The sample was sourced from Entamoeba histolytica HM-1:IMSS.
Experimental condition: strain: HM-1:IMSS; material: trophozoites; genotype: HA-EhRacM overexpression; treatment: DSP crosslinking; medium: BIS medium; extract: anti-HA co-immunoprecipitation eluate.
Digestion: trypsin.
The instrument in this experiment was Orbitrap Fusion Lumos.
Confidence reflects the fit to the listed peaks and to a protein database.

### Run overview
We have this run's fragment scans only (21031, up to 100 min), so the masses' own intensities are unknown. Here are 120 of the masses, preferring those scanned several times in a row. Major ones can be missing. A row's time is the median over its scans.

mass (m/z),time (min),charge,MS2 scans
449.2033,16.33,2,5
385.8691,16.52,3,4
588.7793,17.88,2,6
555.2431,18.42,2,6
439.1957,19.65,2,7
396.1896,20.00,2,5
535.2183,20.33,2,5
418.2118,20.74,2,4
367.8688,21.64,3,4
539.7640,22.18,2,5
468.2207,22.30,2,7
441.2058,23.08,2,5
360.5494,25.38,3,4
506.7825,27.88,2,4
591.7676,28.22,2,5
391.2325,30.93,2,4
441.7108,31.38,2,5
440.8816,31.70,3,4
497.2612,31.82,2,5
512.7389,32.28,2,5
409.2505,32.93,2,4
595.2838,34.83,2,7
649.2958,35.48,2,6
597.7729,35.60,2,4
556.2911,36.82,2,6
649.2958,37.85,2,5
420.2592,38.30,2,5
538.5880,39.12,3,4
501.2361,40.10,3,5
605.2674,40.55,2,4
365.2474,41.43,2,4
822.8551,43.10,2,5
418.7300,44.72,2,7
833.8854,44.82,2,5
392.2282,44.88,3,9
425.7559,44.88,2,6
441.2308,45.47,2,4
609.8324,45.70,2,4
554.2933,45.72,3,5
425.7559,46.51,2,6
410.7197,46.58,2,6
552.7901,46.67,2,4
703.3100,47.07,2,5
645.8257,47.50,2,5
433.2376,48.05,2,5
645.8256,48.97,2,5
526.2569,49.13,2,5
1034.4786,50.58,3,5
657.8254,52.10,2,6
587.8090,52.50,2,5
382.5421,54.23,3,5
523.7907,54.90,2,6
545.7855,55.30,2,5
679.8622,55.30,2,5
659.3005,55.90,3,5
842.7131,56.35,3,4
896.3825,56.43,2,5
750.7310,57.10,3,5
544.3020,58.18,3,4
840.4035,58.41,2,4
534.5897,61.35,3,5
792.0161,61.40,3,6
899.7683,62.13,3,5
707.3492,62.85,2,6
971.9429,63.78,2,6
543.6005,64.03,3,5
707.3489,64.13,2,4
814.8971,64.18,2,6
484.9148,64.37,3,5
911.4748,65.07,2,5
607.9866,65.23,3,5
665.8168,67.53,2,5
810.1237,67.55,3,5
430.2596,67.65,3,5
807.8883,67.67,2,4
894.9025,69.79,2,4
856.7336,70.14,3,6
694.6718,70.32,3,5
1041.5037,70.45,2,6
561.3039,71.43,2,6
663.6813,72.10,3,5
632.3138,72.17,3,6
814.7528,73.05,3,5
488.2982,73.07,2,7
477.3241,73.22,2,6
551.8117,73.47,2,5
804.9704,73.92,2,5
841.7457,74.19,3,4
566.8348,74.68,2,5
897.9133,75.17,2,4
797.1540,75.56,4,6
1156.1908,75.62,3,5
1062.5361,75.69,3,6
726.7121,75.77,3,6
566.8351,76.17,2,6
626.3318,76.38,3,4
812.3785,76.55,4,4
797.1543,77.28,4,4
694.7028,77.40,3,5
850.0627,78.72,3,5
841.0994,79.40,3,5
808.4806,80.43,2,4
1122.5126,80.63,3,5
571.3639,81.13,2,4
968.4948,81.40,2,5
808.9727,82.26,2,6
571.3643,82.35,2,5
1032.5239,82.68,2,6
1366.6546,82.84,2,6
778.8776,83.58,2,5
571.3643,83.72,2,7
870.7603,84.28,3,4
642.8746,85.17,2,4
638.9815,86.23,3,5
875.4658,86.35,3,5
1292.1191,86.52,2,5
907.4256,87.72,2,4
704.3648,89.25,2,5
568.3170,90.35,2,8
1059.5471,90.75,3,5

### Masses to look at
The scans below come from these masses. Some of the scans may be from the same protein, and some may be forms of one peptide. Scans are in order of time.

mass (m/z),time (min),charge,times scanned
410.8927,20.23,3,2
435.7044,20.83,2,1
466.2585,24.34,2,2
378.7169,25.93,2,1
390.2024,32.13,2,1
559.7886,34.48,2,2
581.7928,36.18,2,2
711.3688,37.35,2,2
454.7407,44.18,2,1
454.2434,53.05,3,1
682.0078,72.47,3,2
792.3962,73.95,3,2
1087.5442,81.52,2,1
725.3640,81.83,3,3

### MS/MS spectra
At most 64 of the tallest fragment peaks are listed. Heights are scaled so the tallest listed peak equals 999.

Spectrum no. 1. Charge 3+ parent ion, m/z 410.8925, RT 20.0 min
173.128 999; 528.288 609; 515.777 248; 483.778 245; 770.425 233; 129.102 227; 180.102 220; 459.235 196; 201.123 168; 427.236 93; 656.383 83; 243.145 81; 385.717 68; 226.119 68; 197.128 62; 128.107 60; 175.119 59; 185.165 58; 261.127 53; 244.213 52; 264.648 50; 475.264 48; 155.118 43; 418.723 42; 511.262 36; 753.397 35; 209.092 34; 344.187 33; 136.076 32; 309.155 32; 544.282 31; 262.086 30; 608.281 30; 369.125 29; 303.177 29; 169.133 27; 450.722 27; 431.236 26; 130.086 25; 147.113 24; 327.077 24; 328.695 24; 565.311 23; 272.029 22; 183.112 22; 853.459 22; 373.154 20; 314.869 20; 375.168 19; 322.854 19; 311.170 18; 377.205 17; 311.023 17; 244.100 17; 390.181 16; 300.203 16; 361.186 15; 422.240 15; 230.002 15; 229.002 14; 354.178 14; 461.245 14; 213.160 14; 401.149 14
Explained peaks:
m/z 173.128: a2
m/z 528.288: y4
m/z 515.777: y8^2
m/z 483.778: y8-64^2
m/z 770.425: y6
m/z 459.235: y7^2
m/z 201.123: b2
m/z 427.236: y7-64^2
m/z 656.383: y5
m/z 243.145: internal-NK
m/z 385.717: y6^2
m/z 226.119: internal-PQ
m/z 175.119: y1
m/z 185.165: internal-VL-28
m/z 261.127: internal-LM(+15.99)
m/z 264.648: y4^2
m/z 511.262: y4-17
m/z 753.397: y6-17
m/z 344.187: y8^3
m/z 262.086: internal-M(+15.99)N
m/z 303.177: y2
m/z 450.722: y7-17^2
m/z 431.236: y3
m/z 328.695: y5^2
m/z 565.311: y9^2
m/z 183.112: b2-18
m/z 853.459: y7-64
m/z 375.168: internal-LM(+15.99)N
m/z 377.205: y6-17^2
m/z 390.181: internal-M(+15.99)NK
m/z 354.178: internal-PQQ
m/z 461.245: b4
m/z 213.160: internal-VL
Best hit: TVLM(+15.99)NKPQQR (99%)

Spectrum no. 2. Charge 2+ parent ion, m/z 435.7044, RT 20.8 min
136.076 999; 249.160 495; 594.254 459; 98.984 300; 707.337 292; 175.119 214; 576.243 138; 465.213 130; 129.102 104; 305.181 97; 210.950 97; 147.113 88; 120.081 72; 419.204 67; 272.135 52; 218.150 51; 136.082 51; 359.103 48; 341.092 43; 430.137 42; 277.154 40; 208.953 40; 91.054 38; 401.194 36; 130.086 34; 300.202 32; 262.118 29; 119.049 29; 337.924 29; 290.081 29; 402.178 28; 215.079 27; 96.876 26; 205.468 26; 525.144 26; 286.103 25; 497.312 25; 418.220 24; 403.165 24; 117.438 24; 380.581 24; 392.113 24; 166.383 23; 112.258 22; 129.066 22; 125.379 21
Explained peaks:
m/z 136.076: immonium Y
m/z 249.160: a2
m/z 594.254: y5
m/z 707.337: y6
m/z 576.243: y5-18
m/z 465.213: y4
m/z 129.102: y1-18
m/z 305.181: y3
m/z 147.113: y1
m/z 218.150: y2
m/z 277.154: b2
m/z 130.086: y1-17
m/z 290.081: internal-EC(+57.02)
m/z 403.165: internal-IEC(+57.02)
Best hit: YIEC(+57.02)SAK (65%) / YLEC(+57.02)SAK (30%)
These differ only by I and L, which have the same mass.

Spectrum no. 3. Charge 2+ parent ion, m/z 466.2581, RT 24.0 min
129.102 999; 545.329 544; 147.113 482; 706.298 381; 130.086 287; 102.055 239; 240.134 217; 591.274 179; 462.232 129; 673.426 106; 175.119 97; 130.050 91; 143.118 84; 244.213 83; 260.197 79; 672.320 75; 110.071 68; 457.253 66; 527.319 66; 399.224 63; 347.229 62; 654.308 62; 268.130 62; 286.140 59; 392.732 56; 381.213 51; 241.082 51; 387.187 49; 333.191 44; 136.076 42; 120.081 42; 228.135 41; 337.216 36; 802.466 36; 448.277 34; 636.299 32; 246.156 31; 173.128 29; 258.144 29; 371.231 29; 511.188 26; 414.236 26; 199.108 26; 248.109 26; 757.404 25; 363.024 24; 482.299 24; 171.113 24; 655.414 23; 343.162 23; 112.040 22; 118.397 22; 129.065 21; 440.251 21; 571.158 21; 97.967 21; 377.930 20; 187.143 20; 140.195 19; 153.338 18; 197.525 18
Explained peaks:
m/z 129.102: y1-18
m/z 545.329: y5
m/z 147.113: y1
m/z 130.086: y1-17
m/z 102.055: a1
m/z 240.134: internal-EK-18
m/z 673.426: y6
m/z 130.050: b1
m/z 260.197: y2
m/z 672.320: b6
m/z 457.253: p-18^2
m/z 527.319: y5-18
m/z 399.224: internal-PTSI
m/z 347.229: y3
m/z 654.308: b6-18
m/z 268.130: internal-PTS-18
m/z 286.140: internal-PTS
m/z 392.732: y7-18^2
m/z 241.082: b2-18
m/z 387.187: b3
m/z 337.216: y6^2
m/z 802.466: y7
m/z 448.277: y4
m/z 258.144: internal-EK
m/z 414.236: internal-KPTS
m/z 199.108: internal-PT
m/z 171.113: internal-PT-28
m/z 655.414: y6-18
Best hit: (+42.01)-SEKPTSIK (99%)

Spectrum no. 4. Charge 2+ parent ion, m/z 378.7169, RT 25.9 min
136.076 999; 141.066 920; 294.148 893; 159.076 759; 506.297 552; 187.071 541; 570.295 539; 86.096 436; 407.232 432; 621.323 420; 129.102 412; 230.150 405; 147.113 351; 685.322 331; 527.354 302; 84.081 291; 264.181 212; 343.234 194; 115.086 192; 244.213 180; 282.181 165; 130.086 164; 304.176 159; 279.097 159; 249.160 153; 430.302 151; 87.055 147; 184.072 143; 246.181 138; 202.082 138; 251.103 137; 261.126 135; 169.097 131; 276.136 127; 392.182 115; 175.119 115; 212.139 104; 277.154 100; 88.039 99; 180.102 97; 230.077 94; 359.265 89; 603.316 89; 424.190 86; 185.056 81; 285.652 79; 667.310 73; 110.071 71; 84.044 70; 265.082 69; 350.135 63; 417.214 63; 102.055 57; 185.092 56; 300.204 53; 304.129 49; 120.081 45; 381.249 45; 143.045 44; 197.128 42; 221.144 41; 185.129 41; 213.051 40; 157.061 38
Explained peaks:
m/z 86.096: immonium L/I
m/z 129.102: y1-18
m/z 147.113: y1
m/z 527.354: y5
m/z 84.081: immonium K-17
m/z 264.181: y5^2
m/z 130.086: y1-17
m/z 430.302: y4
m/z 87.055: a1
m/z 246.181: y2
m/z 202.082: a2
m/z 88.039: immonium D
m/z 230.077: b2
m/z 359.265: y3
m/z 213.051: b2-17
Best hit: NDPAIVK (99%)

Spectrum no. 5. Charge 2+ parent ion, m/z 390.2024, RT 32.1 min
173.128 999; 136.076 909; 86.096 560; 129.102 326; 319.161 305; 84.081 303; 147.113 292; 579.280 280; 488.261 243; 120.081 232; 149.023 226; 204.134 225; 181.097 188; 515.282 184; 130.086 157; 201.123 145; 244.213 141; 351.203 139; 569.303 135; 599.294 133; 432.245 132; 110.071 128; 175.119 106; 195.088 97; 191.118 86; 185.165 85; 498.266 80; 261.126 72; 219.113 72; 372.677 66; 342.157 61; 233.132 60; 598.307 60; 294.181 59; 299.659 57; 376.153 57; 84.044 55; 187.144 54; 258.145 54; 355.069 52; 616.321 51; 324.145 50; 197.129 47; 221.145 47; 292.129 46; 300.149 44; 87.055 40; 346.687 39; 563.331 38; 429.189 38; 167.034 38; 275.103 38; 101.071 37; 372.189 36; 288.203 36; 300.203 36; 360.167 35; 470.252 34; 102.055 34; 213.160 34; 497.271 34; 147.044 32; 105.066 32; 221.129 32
Explained peaks: no assignments
Best hit: unknown

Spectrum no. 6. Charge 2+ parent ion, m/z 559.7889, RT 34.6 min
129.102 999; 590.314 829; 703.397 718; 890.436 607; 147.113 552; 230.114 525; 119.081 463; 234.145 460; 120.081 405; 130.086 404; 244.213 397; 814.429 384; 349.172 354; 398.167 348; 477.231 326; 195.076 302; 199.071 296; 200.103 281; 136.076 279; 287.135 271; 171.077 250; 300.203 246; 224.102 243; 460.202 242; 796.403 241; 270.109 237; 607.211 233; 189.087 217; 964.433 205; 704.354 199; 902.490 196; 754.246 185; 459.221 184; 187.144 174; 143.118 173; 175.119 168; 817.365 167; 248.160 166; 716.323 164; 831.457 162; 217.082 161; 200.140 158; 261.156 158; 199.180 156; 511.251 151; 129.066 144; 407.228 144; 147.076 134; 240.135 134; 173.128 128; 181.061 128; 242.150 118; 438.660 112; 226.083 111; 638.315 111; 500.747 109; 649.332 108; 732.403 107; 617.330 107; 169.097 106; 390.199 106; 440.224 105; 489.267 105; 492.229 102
Explained peaks:
m/z 129.102: y1-18
m/z 590.314: y5
m/z 703.397: y6
m/z 147.113: y1
m/z 234.145: y2
m/z 130.086: y1-17
m/z 814.429: y7-17
m/z 349.172: y3
m/z 398.167: b4-18
m/z 477.231: y4
m/z 199.071: b2-18
m/z 287.135: internal-SAQ
m/z 460.202: y4-17
m/z 270.109: b3-18
m/z 189.087: a2
m/z 902.490: y8
m/z 459.221: y4-18
m/z 831.457: y7
m/z 217.082: b2
m/z 511.251: b5-18
m/z 407.228: y7-18^2
Best hit: ESAQLLQDSK (99%)

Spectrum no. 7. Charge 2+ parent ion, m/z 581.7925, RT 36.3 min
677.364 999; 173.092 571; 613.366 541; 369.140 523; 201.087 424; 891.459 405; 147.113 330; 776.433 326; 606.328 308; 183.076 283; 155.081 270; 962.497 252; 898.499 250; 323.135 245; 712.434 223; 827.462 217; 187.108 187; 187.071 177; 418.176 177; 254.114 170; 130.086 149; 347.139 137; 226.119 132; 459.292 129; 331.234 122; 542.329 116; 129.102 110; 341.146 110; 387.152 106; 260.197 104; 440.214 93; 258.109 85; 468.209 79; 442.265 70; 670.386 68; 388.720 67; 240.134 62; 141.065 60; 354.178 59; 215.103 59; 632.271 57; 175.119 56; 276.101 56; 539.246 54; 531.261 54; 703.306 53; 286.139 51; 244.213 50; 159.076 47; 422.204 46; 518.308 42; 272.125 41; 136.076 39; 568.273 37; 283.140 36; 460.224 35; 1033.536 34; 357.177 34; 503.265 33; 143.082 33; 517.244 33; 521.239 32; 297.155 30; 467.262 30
Explained peaks:
m/z 677.364: y6
m/z 173.092: a2
m/z 613.366: y6-64
m/z 369.140: b4-18
m/z 201.087: b2
m/z 891.459: y8
m/z 147.113: y1
m/z 776.433: y7
m/z 606.328: y5
m/z 183.076: b2-18
m/z 962.497: y9
m/z 898.499: y9-64
m/z 712.434: y7-64
m/z 827.462: y8-64
m/z 187.108: internal-DV-28
m/z 187.071: internal-AD
m/z 418.176: internal-AM(+15.99)QA
m/z 254.114: b3-18
m/z 130.086: y1-17
m/z 347.139: internal-AM(+15.99)Q
m/z 459.292: y4
m/z 331.234: y3
m/z 542.329: y5-64
m/z 129.102: y1-18
m/z 387.152: b4
m/z 260.197: y2
m/z 258.109: internal-AAD
m/z 468.209: b5-18
m/z 442.265: y4-17
m/z 388.720: y7^2
m/z 215.103: internal-DV
m/z 276.101: internal-M(+15.99)Q
m/z 539.246: b6-18
m/z 286.139: internal-ADV
m/z 159.076: internal-AD-28
m/z 272.125: b3
m/z 460.224: internal-M(+15.99)QAI
m/z 1033.536: y10
m/z 357.177: internal-AADV
m/z 143.082: internal-AA
Best hit: EAADVAM(+15.99)QAIK (99%)

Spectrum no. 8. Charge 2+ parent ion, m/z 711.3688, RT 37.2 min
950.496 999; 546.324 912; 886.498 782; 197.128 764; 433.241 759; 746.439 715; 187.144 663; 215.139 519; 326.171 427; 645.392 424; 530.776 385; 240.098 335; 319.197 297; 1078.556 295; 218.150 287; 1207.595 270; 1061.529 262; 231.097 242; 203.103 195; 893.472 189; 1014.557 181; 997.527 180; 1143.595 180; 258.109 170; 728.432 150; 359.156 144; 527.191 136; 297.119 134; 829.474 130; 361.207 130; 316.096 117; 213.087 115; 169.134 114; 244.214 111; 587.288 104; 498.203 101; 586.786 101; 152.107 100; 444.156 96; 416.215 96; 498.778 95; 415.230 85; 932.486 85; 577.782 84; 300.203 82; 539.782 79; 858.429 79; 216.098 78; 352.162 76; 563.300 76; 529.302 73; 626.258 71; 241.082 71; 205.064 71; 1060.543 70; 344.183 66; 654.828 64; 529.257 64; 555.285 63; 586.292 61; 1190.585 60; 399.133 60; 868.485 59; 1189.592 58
Explained peaks:
m/z 950.496: y9
m/z 546.324: y5
m/z 886.498: y9-64
m/z 197.128: b2-18
m/z 433.241: y4
m/z 746.439: y7
m/z 187.144: a2
m/z 215.139: b2
m/z 326.171: b3-18
m/z 645.392: y6
m/z 530.776: y10-18^2
m/z 240.098: internal-EQ-18
m/z 319.197: y3
m/z 1078.556: y10
m/z 218.150: y2
m/z 1207.595: y11
m/z 1061.529: y10-17
m/z 231.097: internal-TE
m/z 203.103: internal-TE-28
m/z 893.472: y8
m/z 1014.557: y10-64
m/z 1143.595: y11-64
m/z 258.109: internal-EQ
m/z 728.432: y7-18
m/z 359.156: internal-TEQ
m/z 829.474: y8-64
m/z 213.087: internal-TE-18
m/z 416.215: y4-17
m/z 415.230: y4-18
m/z 932.486: y9-18
m/z 539.782: y10^2
m/z 216.098: internal-NT
m/z 529.302: y5-17
m/z 205.064: internal-GM(+15.99)
m/z 1060.543: y10-18
m/z 344.183: b3
m/z 654.828: y12^2
m/z 529.257: b5
m/z 1190.585: y11-18 13C
m/z 1189.592: y11-18
Best hit: LTEQGM(+15.99)TVINTAK (99%)

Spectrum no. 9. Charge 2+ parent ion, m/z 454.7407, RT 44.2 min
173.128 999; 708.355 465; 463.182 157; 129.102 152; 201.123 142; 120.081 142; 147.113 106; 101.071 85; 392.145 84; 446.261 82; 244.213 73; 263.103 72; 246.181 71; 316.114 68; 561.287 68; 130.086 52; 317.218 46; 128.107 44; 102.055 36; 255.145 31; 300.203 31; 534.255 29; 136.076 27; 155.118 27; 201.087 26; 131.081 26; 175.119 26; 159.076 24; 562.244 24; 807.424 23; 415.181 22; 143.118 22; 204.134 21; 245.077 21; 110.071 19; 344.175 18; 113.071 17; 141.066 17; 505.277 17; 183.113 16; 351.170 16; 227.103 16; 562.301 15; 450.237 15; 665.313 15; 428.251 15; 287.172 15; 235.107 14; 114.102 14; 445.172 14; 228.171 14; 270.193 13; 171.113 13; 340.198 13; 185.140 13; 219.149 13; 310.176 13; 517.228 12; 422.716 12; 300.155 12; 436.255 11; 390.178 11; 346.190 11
Explained peaks:
m/z 173.128: a2
m/z 708.355: y6
m/z 463.182: internal-FDEA
m/z 129.102: y1-18
m/z 201.123: b2
m/z 120.081: immonium F
m/z 147.113: y1
m/z 392.145: internal-FDE
m/z 446.261: y4
m/z 263.103: internal-FD
m/z 246.181: y2
m/z 316.114: internal-DEA
m/z 561.287: y5
m/z 130.086: y1-17
m/z 317.218: y3
m/z 102.055: immonium E
m/z 201.087: internal-EA
m/z 807.424: y7
m/z 415.181: internal-DEAV
m/z 143.118: internal-AV-28
m/z 245.077: internal-DE
m/z 183.113: b2-18
m/z 428.251: y4-18
m/z 235.107: internal-FD-28
m/z 228.171: y2-18
m/z 171.113: internal-AV
m/z 300.155: internal-EAV
Best hit: TVFDEAVK (99%)

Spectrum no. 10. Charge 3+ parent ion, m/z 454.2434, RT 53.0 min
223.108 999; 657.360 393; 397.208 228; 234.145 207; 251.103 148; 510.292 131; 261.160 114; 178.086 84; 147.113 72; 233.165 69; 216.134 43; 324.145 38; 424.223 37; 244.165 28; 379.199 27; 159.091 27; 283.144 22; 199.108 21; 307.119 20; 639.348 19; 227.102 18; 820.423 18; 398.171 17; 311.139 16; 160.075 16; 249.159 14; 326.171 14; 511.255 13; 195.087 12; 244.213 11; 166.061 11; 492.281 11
Explained peaks:
m/z 510.292: y9-18^2
m/z 147.113: y1
m/z 324.145: b2
m/z 244.165: y2
m/z 159.091: immonium W
Best hit: WHPEVIHFAPK (90%)

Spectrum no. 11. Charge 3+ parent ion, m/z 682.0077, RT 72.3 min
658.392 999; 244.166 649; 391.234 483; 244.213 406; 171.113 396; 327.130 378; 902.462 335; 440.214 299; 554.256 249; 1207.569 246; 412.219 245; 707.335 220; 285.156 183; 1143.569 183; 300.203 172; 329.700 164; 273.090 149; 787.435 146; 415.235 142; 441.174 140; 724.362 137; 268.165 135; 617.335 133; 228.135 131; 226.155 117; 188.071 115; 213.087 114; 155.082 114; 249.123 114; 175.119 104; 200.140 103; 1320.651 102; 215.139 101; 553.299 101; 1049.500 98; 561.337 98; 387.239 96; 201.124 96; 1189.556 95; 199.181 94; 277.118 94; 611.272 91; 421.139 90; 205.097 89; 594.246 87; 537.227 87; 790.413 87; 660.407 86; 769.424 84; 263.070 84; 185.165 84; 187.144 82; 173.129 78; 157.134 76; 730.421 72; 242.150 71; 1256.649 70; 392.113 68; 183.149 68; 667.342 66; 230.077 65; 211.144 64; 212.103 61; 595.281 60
Explained peaks:
m/z 658.392: y6
m/z 244.166: y2
m/z 391.234: y3
m/z 171.113: b2
m/z 327.130: internal-NPD
m/z 902.462: y8
m/z 440.214: internal-INPD
m/z 1207.569: y11
m/z 707.335: b7-17
m/z 285.156: b3
m/z 1143.569: y11-64
m/z 329.700: y6^2
m/z 787.435: y7
m/z 415.235: internal-PGIF
m/z 441.174: internal-NPDN
m/z 724.362: b7
m/z 268.165: internal-PGI
m/z 228.135: internal-IN
m/z 226.155: y2-18
m/z 213.087: internal-PD
m/z 155.082: internal-PG
m/z 200.140: internal-IN-28
m/z 1320.651: y12
m/z 553.299: internal-PDNII
m/z 1049.500: y9
m/z 561.337: y5
m/z 1189.556: y11-18
m/z 421.139: internal-GTM(+15.99)D
m/z 594.246: b6-17
m/z 769.424: y7-18
m/z 263.070: internal-M(+15.99)D
m/z 1256.649: y12-64
m/z 392.113: internal-M(+15.99)DE
m/z 230.077: internal-DN
m/z 212.103: internal-NP
m/z 595.281: y11-18^2
Best hit: GINPDNIIGTM(+15.99)DEPGIFPK (99%)

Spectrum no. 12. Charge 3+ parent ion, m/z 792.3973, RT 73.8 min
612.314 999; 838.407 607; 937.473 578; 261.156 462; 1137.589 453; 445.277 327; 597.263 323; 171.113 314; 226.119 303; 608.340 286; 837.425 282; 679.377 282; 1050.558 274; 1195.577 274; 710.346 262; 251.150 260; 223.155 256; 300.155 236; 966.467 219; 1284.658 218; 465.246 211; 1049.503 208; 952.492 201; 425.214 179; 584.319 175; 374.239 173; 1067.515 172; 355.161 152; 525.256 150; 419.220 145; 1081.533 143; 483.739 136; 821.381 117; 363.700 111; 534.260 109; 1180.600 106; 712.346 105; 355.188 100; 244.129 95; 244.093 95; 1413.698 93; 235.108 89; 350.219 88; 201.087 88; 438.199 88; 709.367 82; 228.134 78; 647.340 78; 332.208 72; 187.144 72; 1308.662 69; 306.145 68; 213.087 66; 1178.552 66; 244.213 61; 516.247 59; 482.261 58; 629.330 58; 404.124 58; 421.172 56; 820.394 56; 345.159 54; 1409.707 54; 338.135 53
Explained peaks:
m/z 612.314: b5
m/z 261.156: y2
m/z 445.277: y4
m/z 226.119: internal-PQ
m/z 608.340: y5
m/z 837.425: b7
m/z 679.377: y6
m/z 1195.577: y10
m/z 251.150: b2
m/z 223.155: a2
m/z 966.467: b8
m/z 465.246: b4
m/z 1049.503: b9-18
m/z 952.492: y8
m/z 584.319: a5
m/z 374.239: y3
m/z 1067.515: b9
m/z 355.161: internal-PQE
m/z 525.256: b9-18^2
m/z 419.220: b7^2
m/z 1081.533: y9
m/z 483.739: b8^2
m/z 534.260: b9^2
m/z 1180.600: b10
m/z 712.346: b12^2
m/z 355.188: b6^2
m/z 244.129: y2-17
m/z 244.093: internal-NE
m/z 235.108: internal-AY
m/z 350.219: b3
m/z 709.367: b6
m/z 228.134: internal-LN
m/z 332.208: b3-18
m/z 1308.662: y11
m/z 306.145: internal-AYA
m/z 1178.552: y10-17
m/z 404.124: internal-NEC(+57.02)
m/z 820.394: b7-17
m/z 345.159: internal-C(+57.02)LA
m/z 1409.707: y12
Best hit: HIVDFPQETLNEC(+57.02)LAYAINK (99%)
Apparently also in the isolation window: VAEFSLVQLGDYSR (2+, m/z 792.41): b2 171.113, b3 300.155, y3 425.214, y5 597.263, b6 647.340, y6 710.346, y7 838.407, y8 937.473, y9 1050.558, y10 1137.589, y11 1284.658, y12 1413.698

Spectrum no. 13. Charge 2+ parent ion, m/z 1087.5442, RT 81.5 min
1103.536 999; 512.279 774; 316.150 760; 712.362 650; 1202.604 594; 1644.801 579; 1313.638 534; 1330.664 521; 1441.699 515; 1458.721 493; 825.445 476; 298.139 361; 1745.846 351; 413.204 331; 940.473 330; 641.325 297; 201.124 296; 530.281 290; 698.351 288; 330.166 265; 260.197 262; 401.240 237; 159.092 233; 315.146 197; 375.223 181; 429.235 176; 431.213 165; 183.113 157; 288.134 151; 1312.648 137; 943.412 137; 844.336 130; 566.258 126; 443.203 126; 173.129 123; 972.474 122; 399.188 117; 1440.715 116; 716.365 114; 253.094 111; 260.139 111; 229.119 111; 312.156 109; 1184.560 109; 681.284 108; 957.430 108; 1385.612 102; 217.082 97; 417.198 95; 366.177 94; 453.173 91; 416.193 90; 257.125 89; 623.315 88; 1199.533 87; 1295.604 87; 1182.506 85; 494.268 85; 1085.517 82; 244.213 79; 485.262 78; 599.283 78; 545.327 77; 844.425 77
Explained peaks:
m/z 1103.536: y9
m/z 512.279: y4
m/z 316.150: b3
m/z 712.362: y6
m/z 1202.604: y10
m/z 1644.801: y13
m/z 1313.638: y11-17
m/z 1330.664: y11
m/z 1441.699: y12-17
m/z 1458.721: y12
m/z 825.445: y7
m/z 298.139: b3-18
m/z 1745.846: y14
m/z 940.473: y8
m/z 641.325: y5
m/z 201.124: b2
m/z 530.281: b5
m/z 698.351: b6-18
m/z 330.166: internal-TDL
m/z 260.197: y2
m/z 401.240: a4
m/z 159.092: immonium W
m/z 315.146: internal-WQ
m/z 375.223: y3
m/z 429.235: b4
m/z 431.213: internal-TDLT
m/z 183.113: b2-18
m/z 288.134: internal-TW
m/z 1312.648: y11-18
m/z 443.203: internal-WQQ
m/z 173.129: a2
m/z 972.474: b8
m/z 1440.715: y12-18
m/z 716.365: b6
m/z 253.094: internal-HD
m/z 260.139: internal-TW-28
m/z 229.119: internal-DL
m/z 312.156: internal-TDL-18
m/z 217.082: internal-TD
m/z 366.177: internal-HDI
m/z 453.173: internal-AEHD
m/z 416.193: internal-TWQ
m/z 257.125: internal-QQ
m/z 623.315: y5-18
m/z 494.268: y4-18
m/z 1085.517: y9-18
m/z 844.425: b7
Best hit: VTDLTWQQVYDIAEHDIK (99%)

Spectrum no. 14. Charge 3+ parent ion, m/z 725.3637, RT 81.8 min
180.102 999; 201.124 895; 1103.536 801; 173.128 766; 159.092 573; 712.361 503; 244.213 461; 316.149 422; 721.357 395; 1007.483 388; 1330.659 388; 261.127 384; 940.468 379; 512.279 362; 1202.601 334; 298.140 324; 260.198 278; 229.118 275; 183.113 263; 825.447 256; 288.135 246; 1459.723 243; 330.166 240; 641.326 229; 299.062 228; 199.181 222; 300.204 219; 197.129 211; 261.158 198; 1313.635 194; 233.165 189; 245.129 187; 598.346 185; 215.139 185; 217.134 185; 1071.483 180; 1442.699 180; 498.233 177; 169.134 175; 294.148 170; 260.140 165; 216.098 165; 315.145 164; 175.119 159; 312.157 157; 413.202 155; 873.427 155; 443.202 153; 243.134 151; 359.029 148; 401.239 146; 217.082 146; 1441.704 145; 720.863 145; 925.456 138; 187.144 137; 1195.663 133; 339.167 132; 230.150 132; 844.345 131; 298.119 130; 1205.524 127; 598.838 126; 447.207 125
The same neutral mass as scan 13, in a different charge state and at about the same time. Shared peaks include scan 13's y4, y5, y6, y7, y8, y9, y10 and y11.
Explained peaks:
m/z 201.124: b2
m/z 1103.536: y9
m/z 173.128: a2
m/z 159.092: immonium W
m/z 712.361: y6
m/z 316.149: b3
m/z 721.357: y12-17^2
m/z 1330.659: y11
m/z 940.468: y8
m/z 512.279: y4
m/z 1202.601: y10
m/z 298.140: b3-18
m/z 260.198: y2
m/z 229.118: internal-DL
m/z 183.113: b2-18
m/z 825.447: y7
m/z 288.135: internal-TW
m/z 330.166: internal-TDL
m/z 641.326: y5
m/z 197.129: internal-LT-18
m/z 1313.635: y11-17
m/z 215.139: internal-LT
m/z 1442.699: y12-17 13C
m/z 260.140: internal-TW-28
m/z 315.145: internal-WQ
m/z 312.157: y5-18^2
m/z 873.427: y14^2
m/z 443.202: internal-WQQ
m/z 217.082: internal-TD
m/z 1441.704: y12-17
m/z 720.863: y12-18^2
m/z 187.144: internal-LT-28
Best hit: VTDLTWQQVYDIAEHDIK (99%)

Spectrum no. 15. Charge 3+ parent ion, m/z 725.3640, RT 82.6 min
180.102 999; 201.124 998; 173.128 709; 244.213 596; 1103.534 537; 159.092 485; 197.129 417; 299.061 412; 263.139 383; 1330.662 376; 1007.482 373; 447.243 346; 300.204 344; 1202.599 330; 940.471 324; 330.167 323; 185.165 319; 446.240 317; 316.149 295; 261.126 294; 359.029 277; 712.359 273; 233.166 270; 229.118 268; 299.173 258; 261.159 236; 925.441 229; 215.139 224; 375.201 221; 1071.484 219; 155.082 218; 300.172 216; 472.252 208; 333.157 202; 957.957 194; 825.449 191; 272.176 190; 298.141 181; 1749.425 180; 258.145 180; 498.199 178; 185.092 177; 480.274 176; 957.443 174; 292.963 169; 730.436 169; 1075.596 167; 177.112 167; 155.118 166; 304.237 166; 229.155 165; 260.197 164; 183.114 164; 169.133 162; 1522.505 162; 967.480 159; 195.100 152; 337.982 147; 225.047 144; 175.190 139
The same precursor as scan 14. Recurring here: scan 14's b3, y2, y6, y7, y8, y9, y10 and y11.
Explained peaks:
m/z 201.124: b2
m/z 173.128: a2
m/z 1103.534: y9
m/z 159.092: immonium W
m/z 1330.662: y11
m/z 1202.599: y10
m/z 940.471: y8
m/z 330.167: internal-TDL
m/z 316.149: b3
m/z 712.359: y6
m/z 957.957: b16^2
m/z 825.449: y7
m/z 298.141: b3-18
m/z 260.197: y2
m/z 183.114: b2-18
Best hit: VTDLTWQQVYDIAEHDIK (99%)

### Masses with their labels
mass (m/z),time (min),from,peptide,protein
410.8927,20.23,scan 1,TVLM(+15.99)NKPQQR,RACC
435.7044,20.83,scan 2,YIEC(+57.02)SAK (I or L uncertain),RACC
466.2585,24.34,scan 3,(+42.01)-SEKPTSIK,RACC
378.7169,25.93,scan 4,NDPAIVK,RACC
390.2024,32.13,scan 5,unassigned,-
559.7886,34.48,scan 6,ESAQLLQDSK,"Malic enzyme, putative (A0A8U0WNY6)"
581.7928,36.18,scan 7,EAADVAM(+15.99)QAIK,"Malic enzyme, putative (A0A8U0WNY6)"
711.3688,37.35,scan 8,LTEQGM(+15.99)TVINTAK,RACC
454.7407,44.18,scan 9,TVFDEAVK,RACC
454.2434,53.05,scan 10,WHPEVIHFAPK,RACC
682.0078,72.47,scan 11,GINPDNIIGTM(+15.99)DEPGIFPK,"Malic enzyme, putative (A0A8U0WNY6)"
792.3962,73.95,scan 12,HIVDFPQETLNEC(+57.02)LAYAINK,"Malic enzyme, putative (A0A8U0WNY6)"
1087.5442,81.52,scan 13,VTDLTWQQVYDIAEHDIK,"Malic enzyme, putative (A0A8U0WNY6)"
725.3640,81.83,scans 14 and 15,VTDLTWQQVYDIAEHDIK,"Malic enzyme, putative (A0A8U0WNY6)"

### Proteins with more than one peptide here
- Scans 1, 2, 3, 4, 8, 9 and 10: 7 peptides of Rho-related protein racC (RACC, Q24816). These scans cover residues 2-9, 101-111, 125-131, 133-145, 158-164 and 171-188 of its 194 residues.
- Scans 6, 7, 11, 12, 13, 14 and 15: 5 peptides of Malic enzyme, putative (EHI_044970, A0A8U0WNY6). These scans cover residues 398-427, 433-450 and 454-483 of its 487 residues.